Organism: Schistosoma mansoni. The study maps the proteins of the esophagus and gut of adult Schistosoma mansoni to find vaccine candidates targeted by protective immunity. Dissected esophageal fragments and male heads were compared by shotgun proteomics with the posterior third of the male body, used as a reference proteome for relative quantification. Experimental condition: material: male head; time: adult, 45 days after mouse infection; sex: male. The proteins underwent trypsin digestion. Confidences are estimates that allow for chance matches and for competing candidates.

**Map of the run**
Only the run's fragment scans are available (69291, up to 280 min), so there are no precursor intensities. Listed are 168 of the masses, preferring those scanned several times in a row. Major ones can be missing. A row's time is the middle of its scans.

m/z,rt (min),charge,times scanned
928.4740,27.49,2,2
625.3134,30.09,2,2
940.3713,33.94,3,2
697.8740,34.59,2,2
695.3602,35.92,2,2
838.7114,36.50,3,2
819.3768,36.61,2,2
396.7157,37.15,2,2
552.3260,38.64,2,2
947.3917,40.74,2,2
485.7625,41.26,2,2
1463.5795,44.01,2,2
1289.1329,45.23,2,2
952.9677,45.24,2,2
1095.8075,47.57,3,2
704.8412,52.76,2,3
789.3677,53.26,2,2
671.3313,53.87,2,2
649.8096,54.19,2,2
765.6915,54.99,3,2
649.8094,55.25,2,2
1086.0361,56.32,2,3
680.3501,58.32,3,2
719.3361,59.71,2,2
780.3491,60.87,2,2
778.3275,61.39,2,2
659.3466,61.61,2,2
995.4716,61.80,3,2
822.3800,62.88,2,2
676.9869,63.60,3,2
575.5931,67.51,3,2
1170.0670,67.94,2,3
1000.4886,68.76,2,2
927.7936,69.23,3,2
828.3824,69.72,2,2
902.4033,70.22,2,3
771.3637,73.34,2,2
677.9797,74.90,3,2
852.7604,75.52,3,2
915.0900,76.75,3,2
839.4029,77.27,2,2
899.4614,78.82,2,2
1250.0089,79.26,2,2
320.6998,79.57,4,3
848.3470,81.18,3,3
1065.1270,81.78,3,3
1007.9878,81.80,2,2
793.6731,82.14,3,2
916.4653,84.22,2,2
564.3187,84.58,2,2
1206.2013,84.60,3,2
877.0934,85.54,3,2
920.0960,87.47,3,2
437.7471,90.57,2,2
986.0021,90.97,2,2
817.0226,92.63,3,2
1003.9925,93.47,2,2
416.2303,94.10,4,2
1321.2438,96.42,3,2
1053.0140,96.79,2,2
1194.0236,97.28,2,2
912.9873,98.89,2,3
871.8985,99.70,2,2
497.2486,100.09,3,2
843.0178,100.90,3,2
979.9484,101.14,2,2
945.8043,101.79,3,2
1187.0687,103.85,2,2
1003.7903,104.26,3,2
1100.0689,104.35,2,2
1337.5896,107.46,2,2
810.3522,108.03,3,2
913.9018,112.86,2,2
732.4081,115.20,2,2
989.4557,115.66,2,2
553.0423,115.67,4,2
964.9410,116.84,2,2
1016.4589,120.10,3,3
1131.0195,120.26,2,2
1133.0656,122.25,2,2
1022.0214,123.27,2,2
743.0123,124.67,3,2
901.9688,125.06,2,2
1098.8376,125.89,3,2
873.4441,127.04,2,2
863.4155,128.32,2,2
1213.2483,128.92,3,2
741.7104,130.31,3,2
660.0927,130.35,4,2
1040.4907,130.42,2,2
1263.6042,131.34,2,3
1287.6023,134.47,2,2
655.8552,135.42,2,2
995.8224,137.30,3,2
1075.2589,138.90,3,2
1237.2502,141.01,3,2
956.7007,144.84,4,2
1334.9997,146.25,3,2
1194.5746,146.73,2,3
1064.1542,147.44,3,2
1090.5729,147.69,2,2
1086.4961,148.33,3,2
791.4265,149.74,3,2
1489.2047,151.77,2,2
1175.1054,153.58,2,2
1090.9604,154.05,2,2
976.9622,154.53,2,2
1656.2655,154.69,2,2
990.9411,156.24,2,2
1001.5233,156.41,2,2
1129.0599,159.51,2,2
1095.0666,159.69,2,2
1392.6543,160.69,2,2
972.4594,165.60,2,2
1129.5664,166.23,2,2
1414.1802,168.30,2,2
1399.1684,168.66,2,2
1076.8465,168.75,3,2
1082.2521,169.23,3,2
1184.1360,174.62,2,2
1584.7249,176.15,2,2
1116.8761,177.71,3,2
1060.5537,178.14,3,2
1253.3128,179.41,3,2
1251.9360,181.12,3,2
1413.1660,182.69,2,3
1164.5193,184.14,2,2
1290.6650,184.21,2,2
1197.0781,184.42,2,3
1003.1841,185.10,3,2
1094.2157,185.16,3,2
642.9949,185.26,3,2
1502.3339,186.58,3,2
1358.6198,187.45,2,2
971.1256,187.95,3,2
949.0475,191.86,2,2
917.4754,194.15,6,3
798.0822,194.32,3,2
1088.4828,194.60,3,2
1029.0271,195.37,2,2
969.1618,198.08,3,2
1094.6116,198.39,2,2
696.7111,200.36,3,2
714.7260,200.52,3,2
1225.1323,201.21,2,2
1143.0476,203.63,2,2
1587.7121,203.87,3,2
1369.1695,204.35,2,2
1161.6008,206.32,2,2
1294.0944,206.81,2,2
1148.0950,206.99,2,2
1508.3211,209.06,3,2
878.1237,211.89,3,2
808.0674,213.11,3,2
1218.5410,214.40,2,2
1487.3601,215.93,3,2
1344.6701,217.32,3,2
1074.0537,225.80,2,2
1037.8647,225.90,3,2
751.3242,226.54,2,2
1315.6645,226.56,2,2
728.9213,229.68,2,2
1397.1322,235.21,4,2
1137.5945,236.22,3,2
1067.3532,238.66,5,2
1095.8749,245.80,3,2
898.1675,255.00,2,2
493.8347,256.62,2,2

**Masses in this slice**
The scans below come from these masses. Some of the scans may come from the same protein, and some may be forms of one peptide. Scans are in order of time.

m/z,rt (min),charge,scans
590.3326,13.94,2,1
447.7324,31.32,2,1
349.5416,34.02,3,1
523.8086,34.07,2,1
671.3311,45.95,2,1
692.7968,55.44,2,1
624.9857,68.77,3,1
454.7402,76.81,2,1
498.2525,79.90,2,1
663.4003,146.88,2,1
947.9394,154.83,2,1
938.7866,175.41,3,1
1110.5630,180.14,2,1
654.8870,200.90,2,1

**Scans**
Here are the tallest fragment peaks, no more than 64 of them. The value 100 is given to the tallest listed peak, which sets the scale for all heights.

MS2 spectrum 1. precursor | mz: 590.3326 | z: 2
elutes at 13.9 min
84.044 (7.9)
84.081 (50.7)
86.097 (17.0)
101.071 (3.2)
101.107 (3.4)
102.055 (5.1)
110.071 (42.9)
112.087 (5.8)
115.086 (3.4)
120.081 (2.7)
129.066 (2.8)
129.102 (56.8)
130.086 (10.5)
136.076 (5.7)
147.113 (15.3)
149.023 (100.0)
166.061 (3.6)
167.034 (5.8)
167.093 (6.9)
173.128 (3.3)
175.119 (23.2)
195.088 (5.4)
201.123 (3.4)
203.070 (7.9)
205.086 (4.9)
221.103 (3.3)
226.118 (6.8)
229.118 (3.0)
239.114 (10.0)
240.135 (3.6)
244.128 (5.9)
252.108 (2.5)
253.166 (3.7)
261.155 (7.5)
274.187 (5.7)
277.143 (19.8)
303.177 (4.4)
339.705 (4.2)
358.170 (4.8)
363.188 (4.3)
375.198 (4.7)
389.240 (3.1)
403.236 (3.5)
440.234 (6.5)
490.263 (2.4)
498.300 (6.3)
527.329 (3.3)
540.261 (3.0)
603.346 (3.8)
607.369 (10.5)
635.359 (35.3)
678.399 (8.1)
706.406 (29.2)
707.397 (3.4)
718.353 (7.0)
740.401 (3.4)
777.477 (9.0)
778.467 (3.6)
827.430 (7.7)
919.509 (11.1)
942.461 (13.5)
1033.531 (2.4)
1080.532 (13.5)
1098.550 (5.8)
Potential peptides:
1) LRVEHAVNNK | 0.99
Peak annotations:
147.113 y1
261.155 y2
375.198 y3
498.300 b4
635.359 b5
403.236 b7(2+)
919.509 b8
129.102 y1-18
130.086 y1-17
244.128 y2-17
358.170 y3-17
253.166 b2-17
607.369 a5
84.044 imm E-18
84.081 imm K-17
86.097 imm L/I
101.107 imm K
102.055 imm E
110.071 imm H
112.087 imm R-17

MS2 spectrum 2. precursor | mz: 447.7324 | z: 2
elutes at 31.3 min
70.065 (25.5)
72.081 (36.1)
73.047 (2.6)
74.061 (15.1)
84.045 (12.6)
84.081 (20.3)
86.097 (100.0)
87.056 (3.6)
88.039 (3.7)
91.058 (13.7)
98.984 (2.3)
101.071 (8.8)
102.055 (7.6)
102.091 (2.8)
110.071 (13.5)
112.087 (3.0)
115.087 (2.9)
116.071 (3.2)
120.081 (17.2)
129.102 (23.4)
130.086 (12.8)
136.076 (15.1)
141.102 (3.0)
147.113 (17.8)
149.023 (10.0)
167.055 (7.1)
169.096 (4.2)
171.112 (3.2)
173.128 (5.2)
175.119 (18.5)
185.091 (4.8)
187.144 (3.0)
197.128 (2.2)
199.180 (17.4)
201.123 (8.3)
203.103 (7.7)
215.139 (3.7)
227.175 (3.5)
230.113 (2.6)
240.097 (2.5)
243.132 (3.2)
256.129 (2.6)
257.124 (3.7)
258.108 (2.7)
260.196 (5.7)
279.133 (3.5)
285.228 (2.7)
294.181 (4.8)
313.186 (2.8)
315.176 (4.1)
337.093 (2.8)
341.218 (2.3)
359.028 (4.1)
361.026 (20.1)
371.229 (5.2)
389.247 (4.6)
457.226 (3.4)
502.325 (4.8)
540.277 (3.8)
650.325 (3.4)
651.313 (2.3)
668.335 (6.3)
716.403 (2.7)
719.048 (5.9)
Potential peptides: unidentified

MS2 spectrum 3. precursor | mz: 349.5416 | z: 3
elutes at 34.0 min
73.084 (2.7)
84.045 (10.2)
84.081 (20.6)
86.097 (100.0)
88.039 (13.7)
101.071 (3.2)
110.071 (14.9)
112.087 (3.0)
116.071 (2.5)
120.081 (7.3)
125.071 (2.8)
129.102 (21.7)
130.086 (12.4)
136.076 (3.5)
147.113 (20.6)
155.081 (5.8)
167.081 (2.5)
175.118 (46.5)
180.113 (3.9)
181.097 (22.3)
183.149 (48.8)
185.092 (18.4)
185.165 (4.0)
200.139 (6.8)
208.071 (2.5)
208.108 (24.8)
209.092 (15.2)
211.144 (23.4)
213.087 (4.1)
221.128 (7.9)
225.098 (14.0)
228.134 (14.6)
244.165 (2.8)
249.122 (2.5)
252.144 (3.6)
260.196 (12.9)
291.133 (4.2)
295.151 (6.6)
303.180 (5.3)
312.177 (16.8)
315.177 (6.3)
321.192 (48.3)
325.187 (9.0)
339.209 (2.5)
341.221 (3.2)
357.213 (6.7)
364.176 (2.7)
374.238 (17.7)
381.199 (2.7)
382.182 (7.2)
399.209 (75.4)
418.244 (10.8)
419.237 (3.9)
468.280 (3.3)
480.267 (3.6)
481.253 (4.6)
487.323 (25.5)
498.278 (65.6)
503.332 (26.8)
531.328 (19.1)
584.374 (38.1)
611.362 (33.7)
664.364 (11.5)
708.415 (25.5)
Potential peptides:
1) QPLPLVSHR | 0.99
Peak annotations:
175.118 y1
312.177 y2
399.209 y3
498.278 y4
611.362 y5
708.415 y6
295.151 y2-17
381.199 y3-18
382.182 y3-17
480.267 y4-18
481.253 y4-17
208.108 b2-18
209.092 b2-17
321.192 b3-18
418.244 b4-18
531.328 b5-18
101.071 a1
183.149 int. PL-28
211.144 int. PL
225.098 int. SH
84.045 imm Q-17
86.097 imm L/I
110.071 imm H
112.087 imm R-17

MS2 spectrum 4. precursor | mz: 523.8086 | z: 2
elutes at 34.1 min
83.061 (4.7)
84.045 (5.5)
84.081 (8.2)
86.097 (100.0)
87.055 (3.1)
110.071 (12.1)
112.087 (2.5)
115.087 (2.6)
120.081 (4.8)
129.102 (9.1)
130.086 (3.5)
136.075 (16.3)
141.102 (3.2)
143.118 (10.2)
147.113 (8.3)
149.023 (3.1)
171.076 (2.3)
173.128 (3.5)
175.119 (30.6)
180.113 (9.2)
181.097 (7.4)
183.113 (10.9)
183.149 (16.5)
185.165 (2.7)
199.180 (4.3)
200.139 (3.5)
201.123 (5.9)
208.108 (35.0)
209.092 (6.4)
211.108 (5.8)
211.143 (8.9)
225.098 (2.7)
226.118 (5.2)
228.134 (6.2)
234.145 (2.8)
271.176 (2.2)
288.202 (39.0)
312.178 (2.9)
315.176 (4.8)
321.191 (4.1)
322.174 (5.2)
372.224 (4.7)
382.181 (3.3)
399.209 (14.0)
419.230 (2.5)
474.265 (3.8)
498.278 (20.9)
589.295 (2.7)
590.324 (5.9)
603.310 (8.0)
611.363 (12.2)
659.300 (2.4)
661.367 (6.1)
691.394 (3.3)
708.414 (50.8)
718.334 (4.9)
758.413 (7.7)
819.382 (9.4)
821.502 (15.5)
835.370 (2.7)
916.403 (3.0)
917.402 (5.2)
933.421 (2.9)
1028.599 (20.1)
Same neutral mass as scan 3, in a different charge state and at about the same time. The peaks in common include that scan's y1, y2, y3, y4, y5 and y6.
Potential peptides:
1) QPLPLVSHR | 0.99
Peak annotations:
175.119 y1
312.178 y2
399.209 y3
498.278 y4
611.363 y5
708.414 y6
821.502 y7
226.118 b2
382.181 y3-17
691.394 y6-17
208.108 b2-18
209.092 b2-17
321.191 b3-18
322.174 b3-17
419.230 b4-17
183.149 int. PL-28
211.143 int. PL
225.098 int. SH
84.045 imm Q-17
86.097 imm L/I
110.071 imm H
112.087 imm R-17

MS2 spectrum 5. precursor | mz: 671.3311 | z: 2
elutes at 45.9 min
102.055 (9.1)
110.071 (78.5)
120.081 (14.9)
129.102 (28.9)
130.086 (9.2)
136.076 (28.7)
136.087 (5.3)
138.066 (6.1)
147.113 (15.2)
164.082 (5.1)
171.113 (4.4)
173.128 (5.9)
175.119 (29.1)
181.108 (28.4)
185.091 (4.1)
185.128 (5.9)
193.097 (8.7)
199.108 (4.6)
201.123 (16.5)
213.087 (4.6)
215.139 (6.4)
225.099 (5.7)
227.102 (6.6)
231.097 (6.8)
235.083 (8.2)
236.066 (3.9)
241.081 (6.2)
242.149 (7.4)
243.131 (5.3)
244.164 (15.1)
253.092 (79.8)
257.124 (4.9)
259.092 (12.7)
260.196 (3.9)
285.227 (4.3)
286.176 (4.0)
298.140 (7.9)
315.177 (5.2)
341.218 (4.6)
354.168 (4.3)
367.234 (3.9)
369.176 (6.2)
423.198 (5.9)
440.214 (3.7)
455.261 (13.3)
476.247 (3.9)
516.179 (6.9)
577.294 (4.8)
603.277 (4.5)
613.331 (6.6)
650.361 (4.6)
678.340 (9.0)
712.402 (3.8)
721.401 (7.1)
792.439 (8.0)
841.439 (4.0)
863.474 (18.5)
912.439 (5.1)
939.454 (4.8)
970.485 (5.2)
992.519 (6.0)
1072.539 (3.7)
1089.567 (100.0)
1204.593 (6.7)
Potential peptides:
1) HDPEAAAYLQAR | 0.99
Peak annotations:
175.119 y1
650.361 y5
721.401 y6
792.439 y7
863.474 y8
992.519 y9
1089.567 y10
1204.593 y11
253.092 b2
1072.539 y10-17
235.083 b2-18
225.099 a2
185.091 int. DP-28
199.108 int. PE-28
213.087 int. DP
227.102 int. PE
242.149 int. LQ
298.140 int. PEA
369.176 int. PEAA
440.214 int. PEAAA
476.247 int. AYLQ
603.277 int. PEAAAY
102.055 imm E
110.071 imm H
136.076 imm Y

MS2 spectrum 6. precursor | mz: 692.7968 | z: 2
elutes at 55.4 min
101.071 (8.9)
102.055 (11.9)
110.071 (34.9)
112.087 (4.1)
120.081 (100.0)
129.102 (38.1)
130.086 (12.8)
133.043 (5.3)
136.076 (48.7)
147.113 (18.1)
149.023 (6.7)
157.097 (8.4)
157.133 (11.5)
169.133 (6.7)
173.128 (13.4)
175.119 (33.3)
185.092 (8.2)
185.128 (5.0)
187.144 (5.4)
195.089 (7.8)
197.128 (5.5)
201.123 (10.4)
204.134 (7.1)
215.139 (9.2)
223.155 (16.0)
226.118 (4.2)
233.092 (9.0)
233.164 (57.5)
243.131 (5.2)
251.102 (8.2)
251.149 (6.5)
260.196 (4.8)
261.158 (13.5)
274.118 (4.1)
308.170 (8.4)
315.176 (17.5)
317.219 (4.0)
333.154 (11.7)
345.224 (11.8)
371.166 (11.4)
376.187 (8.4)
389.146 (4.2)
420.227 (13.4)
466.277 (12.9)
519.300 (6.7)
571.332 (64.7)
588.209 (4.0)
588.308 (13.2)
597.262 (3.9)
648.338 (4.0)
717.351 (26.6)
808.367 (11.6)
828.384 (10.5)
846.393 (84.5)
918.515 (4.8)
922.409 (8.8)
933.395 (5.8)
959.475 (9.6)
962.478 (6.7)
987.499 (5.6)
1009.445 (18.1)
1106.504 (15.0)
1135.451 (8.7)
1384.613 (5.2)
Potential peptides:
1) YDPSNC[+57.0215]EVC[+57.0215]IK | 0.99
Peak annotations:
147.113 y1
260.196 y2
420.227 y3
519.300 y4
648.338 y5
808.367 y6
922.409 y7
1009.445 y8
1106.504 y9
129.102 y1-18
130.086 y1-17
251.102 a2
102.055 imm E
133.043 imm C(cam)
136.076 imm Y

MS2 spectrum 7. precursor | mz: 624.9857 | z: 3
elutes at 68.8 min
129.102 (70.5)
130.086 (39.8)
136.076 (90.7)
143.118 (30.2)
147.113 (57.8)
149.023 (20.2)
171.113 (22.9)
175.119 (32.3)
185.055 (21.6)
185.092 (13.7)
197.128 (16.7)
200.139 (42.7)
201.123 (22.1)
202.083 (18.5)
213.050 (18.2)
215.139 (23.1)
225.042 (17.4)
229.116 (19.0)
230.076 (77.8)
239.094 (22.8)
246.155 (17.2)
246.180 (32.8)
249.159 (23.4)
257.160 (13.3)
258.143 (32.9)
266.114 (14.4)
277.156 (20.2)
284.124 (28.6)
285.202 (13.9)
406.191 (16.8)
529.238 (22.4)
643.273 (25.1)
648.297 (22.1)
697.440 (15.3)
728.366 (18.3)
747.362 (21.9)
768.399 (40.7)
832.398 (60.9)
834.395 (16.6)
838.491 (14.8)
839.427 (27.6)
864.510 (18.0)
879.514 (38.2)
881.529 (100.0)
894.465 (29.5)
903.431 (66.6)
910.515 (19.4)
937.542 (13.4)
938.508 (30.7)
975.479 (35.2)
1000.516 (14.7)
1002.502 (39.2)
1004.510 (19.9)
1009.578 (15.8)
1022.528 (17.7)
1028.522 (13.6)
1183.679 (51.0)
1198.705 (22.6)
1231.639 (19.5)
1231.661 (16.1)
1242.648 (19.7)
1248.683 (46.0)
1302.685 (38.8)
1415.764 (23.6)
Potential peptides:
1) DNVELANYERPTPVQK | 0.90
Peak annotations:
147.113 y1
1231.639 y10
1302.685 y11
1415.764 y12
230.076 b2
129.102 y1-18
130.086 y1-17
257.160 y2-18
258.143 y2-17
213.050 b2-17
202.083 a2
136.076 imm Y

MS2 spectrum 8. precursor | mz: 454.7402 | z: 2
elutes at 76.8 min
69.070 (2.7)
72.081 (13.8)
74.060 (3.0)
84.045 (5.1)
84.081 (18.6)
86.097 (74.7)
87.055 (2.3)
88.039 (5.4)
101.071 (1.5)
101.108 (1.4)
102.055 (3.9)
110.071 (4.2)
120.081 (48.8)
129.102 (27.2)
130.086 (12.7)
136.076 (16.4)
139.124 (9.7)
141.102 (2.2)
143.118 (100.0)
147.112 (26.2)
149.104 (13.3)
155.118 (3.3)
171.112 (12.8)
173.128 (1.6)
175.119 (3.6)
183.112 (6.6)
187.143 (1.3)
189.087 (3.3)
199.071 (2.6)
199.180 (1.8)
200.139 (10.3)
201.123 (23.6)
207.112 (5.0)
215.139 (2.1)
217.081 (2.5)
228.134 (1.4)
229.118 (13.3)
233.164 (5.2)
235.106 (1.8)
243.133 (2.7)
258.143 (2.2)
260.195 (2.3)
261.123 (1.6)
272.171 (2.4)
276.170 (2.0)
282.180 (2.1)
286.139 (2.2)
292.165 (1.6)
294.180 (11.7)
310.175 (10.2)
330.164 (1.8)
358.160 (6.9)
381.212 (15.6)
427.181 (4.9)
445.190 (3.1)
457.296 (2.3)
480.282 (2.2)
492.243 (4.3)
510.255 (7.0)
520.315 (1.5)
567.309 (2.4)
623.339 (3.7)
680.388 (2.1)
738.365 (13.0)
Potential peptides:
1) GIDIESFK | 0.90
2) SEDILGFK | 0.05
Peak annotations (first sequence):
147.112 y1
294.180 y2
381.212 y3
510.255 y4
623.339 y5
738.365 y6
171.112 b2
286.139 b3
129.102 y1-18
130.086 y1-17
276.170 y2-18
492.243 y4-18
143.118 a2
258.143 a3
189.087 int. ES-28
199.071 int. ES-18
201.123 int. ID-28
207.112 int. SF-28
215.139 int. IE-28
217.081 int. ES
229.118 int. ID
235.106 int. SF
243.133 int. IE
330.164 int. IES
358.160 int. DIE
445.190 int. DIES
84.045 imm E-18
84.081 imm K-17
86.097 imm L/I
88.039 imm D
101.108 imm K
102.055 imm E
120.081 imm F

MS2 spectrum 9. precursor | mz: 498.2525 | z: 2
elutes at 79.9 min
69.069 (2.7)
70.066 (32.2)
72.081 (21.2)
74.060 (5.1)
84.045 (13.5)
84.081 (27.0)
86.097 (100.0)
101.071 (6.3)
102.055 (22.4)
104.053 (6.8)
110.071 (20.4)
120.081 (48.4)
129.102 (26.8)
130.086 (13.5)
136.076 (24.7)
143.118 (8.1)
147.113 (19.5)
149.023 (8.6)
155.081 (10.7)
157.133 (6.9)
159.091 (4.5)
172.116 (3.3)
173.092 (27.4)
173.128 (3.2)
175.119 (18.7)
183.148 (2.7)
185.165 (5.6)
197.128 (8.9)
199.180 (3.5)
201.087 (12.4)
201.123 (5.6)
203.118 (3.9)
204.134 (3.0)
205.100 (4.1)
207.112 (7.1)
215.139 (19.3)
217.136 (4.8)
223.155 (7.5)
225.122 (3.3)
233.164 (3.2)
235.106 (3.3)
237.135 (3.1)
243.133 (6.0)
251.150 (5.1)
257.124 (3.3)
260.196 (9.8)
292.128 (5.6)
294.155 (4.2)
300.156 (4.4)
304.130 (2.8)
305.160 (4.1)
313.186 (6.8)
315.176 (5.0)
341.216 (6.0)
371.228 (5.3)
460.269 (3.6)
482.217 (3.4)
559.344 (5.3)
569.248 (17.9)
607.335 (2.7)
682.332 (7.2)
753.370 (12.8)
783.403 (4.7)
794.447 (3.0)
Potential peptides:
1) ELALSC[+57.0215]FR | 0.99
Peak annotations:
175.119 y1
482.217 y3
569.248 y4
682.332 y5
753.370 y6
243.133 b2
305.160 y2-17
225.122 b2-18
102.055 a1
215.139 a2
84.045 imm E-18
86.097 imm L/I
120.081 imm F

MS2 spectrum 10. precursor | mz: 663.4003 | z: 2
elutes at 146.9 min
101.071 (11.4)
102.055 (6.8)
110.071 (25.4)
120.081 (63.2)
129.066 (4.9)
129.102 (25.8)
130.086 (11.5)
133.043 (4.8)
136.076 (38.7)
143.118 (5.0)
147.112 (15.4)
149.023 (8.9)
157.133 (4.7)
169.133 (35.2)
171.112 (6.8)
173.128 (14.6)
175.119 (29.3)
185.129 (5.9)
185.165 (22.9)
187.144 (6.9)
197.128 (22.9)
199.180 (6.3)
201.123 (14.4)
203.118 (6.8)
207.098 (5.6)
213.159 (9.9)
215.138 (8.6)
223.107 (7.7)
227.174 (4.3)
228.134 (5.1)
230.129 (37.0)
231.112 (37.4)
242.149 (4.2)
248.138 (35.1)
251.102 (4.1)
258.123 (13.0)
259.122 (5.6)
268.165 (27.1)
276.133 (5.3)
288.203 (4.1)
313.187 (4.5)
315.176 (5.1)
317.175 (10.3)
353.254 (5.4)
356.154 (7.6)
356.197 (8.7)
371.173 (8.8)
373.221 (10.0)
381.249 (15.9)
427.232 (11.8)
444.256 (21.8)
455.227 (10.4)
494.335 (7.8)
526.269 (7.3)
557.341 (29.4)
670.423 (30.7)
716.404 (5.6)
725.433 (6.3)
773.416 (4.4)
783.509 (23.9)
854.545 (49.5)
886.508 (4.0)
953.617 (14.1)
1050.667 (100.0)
Potential peptides:
1) QFPVALILAPTR | 0.99
Peak annotations:
175.119 y1
373.221 y3
444.256 y4
557.341 y5
670.423 y6
783.509 y7
854.545 y8
953.617 y9
1050.667 y10
276.133 b2
356.197 y3-17
427.232 y4-17
258.123 b2-18
455.227 b4-17
526.269 b5-17
101.071 a1
248.138 a2
143.118 int. VA-28
157.133 int. AL-28
169.133 int. PV-28
171.112 int. VA
185.129 int. AL
197.128 int. PV
199.180 int. LI-28
227.174 int. LI
268.165 int. PVA
381.249 int. PVAL
494.335 int. PVALI
120.081 imm F

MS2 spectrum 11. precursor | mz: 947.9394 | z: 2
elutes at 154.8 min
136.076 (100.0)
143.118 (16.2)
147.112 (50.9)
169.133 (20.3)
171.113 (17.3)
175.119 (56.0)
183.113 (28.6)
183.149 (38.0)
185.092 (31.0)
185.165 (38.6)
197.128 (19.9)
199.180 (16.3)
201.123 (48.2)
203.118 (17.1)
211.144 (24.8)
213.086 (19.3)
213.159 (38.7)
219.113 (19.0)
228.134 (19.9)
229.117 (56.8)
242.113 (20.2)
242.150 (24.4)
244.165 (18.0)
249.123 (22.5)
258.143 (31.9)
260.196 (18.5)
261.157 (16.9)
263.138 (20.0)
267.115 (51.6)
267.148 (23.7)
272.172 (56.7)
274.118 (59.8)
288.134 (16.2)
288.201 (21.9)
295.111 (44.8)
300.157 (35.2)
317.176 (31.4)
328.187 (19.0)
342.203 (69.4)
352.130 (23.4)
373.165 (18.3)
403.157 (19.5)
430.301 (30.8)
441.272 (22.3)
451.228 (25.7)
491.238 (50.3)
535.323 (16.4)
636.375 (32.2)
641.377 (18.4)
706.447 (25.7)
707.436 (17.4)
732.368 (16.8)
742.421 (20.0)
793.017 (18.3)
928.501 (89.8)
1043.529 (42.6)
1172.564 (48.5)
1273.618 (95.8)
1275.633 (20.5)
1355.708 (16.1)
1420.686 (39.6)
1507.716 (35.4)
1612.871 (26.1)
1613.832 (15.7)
Potential peptides:
1) SWNSFTEDWTQQLPR | 0.99
Peak annotations:
175.119 y1
272.172 y2
641.377 y5
742.421 y6
928.501 y7
1043.529 y8
1172.564 y9
1273.618 y10
1420.686 y11
1507.716 y12
274.118 b2
Another precursor seems to contribute: LDIVVNNAYSAVTFIQK [z=2] - y1 147.112, b2 229.117, b3 342.203, b4 441.272, y4 535.323, y5 636.375

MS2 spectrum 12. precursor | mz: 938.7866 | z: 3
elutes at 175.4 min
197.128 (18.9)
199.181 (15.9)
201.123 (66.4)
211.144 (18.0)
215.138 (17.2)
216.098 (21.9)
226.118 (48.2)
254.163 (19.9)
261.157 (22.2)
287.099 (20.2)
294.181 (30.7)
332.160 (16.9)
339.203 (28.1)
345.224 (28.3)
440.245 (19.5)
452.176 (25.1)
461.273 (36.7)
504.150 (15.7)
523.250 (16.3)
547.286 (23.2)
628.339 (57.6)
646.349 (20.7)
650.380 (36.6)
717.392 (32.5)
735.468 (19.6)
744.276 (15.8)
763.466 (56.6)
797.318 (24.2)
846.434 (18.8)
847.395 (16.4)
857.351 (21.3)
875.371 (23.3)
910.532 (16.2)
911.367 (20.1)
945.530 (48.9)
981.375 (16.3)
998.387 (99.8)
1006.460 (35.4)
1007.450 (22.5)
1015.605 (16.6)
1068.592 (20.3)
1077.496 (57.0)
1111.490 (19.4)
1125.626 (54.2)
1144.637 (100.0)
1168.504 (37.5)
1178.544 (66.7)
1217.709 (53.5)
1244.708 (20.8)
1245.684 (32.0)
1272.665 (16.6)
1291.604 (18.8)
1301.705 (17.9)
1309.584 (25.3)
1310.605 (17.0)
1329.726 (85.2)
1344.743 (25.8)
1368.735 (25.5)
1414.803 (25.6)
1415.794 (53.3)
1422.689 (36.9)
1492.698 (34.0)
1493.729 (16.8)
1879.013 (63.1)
Potential peptides:
1) RPWPLIFGTGFGLGM[+15.9949]GISNC[+57.0215]NNDFK | 0.99
Peak annotations:
294.181 y2
523.250 y4
797.318 y6
911.367 y7
998.387 y8
1111.490 y9
1168.504 y10
254.163 b2
440.245 b3
650.380 b5
763.466 b6
910.532 b7
1068.592 b9
1125.626 b10
1272.665 b11
1329.726 b12
981.375 y8-17
628.339 b11-17(2+)
735.468 a6
216.098 int. GTG
504.150 int. C[+57.0215]NND

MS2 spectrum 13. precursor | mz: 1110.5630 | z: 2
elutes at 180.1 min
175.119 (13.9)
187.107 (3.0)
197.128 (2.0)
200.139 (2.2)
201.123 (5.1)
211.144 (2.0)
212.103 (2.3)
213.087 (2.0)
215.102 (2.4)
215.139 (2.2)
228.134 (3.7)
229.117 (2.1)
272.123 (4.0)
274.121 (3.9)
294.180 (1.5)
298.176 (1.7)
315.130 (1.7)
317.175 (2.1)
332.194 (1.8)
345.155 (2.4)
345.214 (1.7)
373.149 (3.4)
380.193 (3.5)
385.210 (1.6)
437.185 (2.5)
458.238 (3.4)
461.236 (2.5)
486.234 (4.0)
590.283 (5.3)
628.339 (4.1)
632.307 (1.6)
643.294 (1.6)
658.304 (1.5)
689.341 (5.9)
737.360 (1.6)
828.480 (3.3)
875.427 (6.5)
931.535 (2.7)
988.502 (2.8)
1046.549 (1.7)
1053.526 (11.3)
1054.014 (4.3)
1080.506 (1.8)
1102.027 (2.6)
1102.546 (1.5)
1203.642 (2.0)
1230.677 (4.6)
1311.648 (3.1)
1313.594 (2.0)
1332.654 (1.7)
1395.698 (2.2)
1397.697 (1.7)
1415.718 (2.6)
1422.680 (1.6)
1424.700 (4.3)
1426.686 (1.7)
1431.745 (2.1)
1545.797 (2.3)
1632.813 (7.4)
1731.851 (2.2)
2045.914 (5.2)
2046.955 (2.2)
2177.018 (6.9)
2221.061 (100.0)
Potential peptides:
1) VGSTSENITQTILWVEENAK selected as M+1 | 0.85
2) something unlisted | 0.15
Peak annotations:
332.194 y3
461.236 y4
590.283 y5
689.341 y6
875.427 y7
988.502 y8
1431.745 y12
200.139 y2-18
201.123 y2-17

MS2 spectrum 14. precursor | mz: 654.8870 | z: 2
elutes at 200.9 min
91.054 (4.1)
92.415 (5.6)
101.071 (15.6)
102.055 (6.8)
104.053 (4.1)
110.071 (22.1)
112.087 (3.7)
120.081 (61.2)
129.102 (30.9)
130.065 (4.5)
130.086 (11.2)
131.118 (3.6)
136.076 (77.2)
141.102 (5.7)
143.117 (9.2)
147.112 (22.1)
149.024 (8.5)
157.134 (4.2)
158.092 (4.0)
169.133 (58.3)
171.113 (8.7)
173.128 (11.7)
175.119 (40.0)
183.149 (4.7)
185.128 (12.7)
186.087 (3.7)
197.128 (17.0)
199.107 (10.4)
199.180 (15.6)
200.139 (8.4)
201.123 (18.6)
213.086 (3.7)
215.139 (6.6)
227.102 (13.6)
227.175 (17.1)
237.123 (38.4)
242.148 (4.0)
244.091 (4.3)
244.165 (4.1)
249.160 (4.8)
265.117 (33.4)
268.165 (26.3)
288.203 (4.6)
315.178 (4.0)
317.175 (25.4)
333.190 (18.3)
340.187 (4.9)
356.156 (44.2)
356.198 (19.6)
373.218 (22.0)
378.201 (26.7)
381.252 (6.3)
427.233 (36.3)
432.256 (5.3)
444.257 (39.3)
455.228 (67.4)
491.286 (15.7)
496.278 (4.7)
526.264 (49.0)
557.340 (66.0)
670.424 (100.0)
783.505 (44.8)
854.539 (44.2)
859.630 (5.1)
Against scan 10, this peptide measures about 17.03 Da lighter. Shared peaks include that scan's y1, y3, y4, y5, y6, y7 and y8.
Potential peptides:
1) [-17.0265]-QFPVALILAPTR | 0.99
Peak annotations:
175.119 y1
373.218 y3
444.257 y4
557.340 y5
670.424 y6
783.505 y7
854.539 y8
356.156 b3
455.228 b4
526.264 b5
158.092 y1-17
427.233 y4-17
143.117 int. VA-28
157.134 int. AL-28
169.133 int. PV-28
171.113 int. VA
185.128 int. AL
197.128 int. PV
199.107 int. PT
199.180 int. LI-28
227.175 int. LI
268.165 int. PVA
381.252 int. PVAL
101.071 imm Q
112.087 imm R-17
120.081 imm F

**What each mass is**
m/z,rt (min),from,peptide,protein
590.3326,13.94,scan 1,LRVEHAVNNK,Putative arginine/serine-rich splicing factor (G4VRU2)
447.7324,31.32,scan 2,unknown,-
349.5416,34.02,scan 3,QPLPLVSHR,MICOS complex subunit MIC10 (A0A146MHV0)
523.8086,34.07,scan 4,QPLPLVSHR,MICOS complex subunit MIC10 (A0A146MHV0)
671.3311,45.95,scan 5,HDPEAAAYLQAR,Mesencephalic astrocyte-derived neurotrophic factor homolog (G4VJE7)
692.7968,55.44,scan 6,YDPSNC[+57.0215]EVC[+57.0215]IK,Mesencephalic astrocyte-derived neurotrophic factor homolog (G4VJE7)
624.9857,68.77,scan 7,DNVELANYERPTPVQK,RNA helicase (G4LVC7)
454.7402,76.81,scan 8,GIDIESFK,Dihydrolipoyl dehydrogenase (G4VCN8)
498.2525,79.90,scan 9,ELALSC[+57.0215]FR,RNA helicase (G4LVC7)
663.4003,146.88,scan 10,QFPVALILAPTR,RNA helicase (G4LVC7)
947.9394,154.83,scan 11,SWNSFTEDWTQQLPR,RNA helicase (G4LVC7)
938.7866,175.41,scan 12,RPWPLIFGTGFGLGM[+15.9949]GISNC[+57.0215]NNDFK,MICOS complex subunit MIC10 (A0A146MHV0)
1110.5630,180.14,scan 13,VGSTSENITQTILWVEENAK selected as M+1,RNA helicase (G4LVC7)
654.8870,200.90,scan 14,[-17.0265]-QFPVALILAPTR,RNA helicase (G4LVC7)

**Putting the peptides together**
- Scans 3, 4 and 12: 2 peptides of MICOS complex subunit MIC10 (c797_g1_i1, A0A146MHV0). These scans cover residues 44-77 of its 91 residues.
- Scans 5 and 6: 2 peptides of Mesencephalic astrocyte-derived neurotrophic factor homolog (G4VJE7). These scans cover residues 24-34 and 169-180 of its 183 residues.
- Scans 7, 9, 10, 11, 13 and 14: 5 peptides of RNA helicase (G4LVC7). These scans cover residues 118-132, 186-201, 255-266, 398-417 and 471-478 of its 637 residues.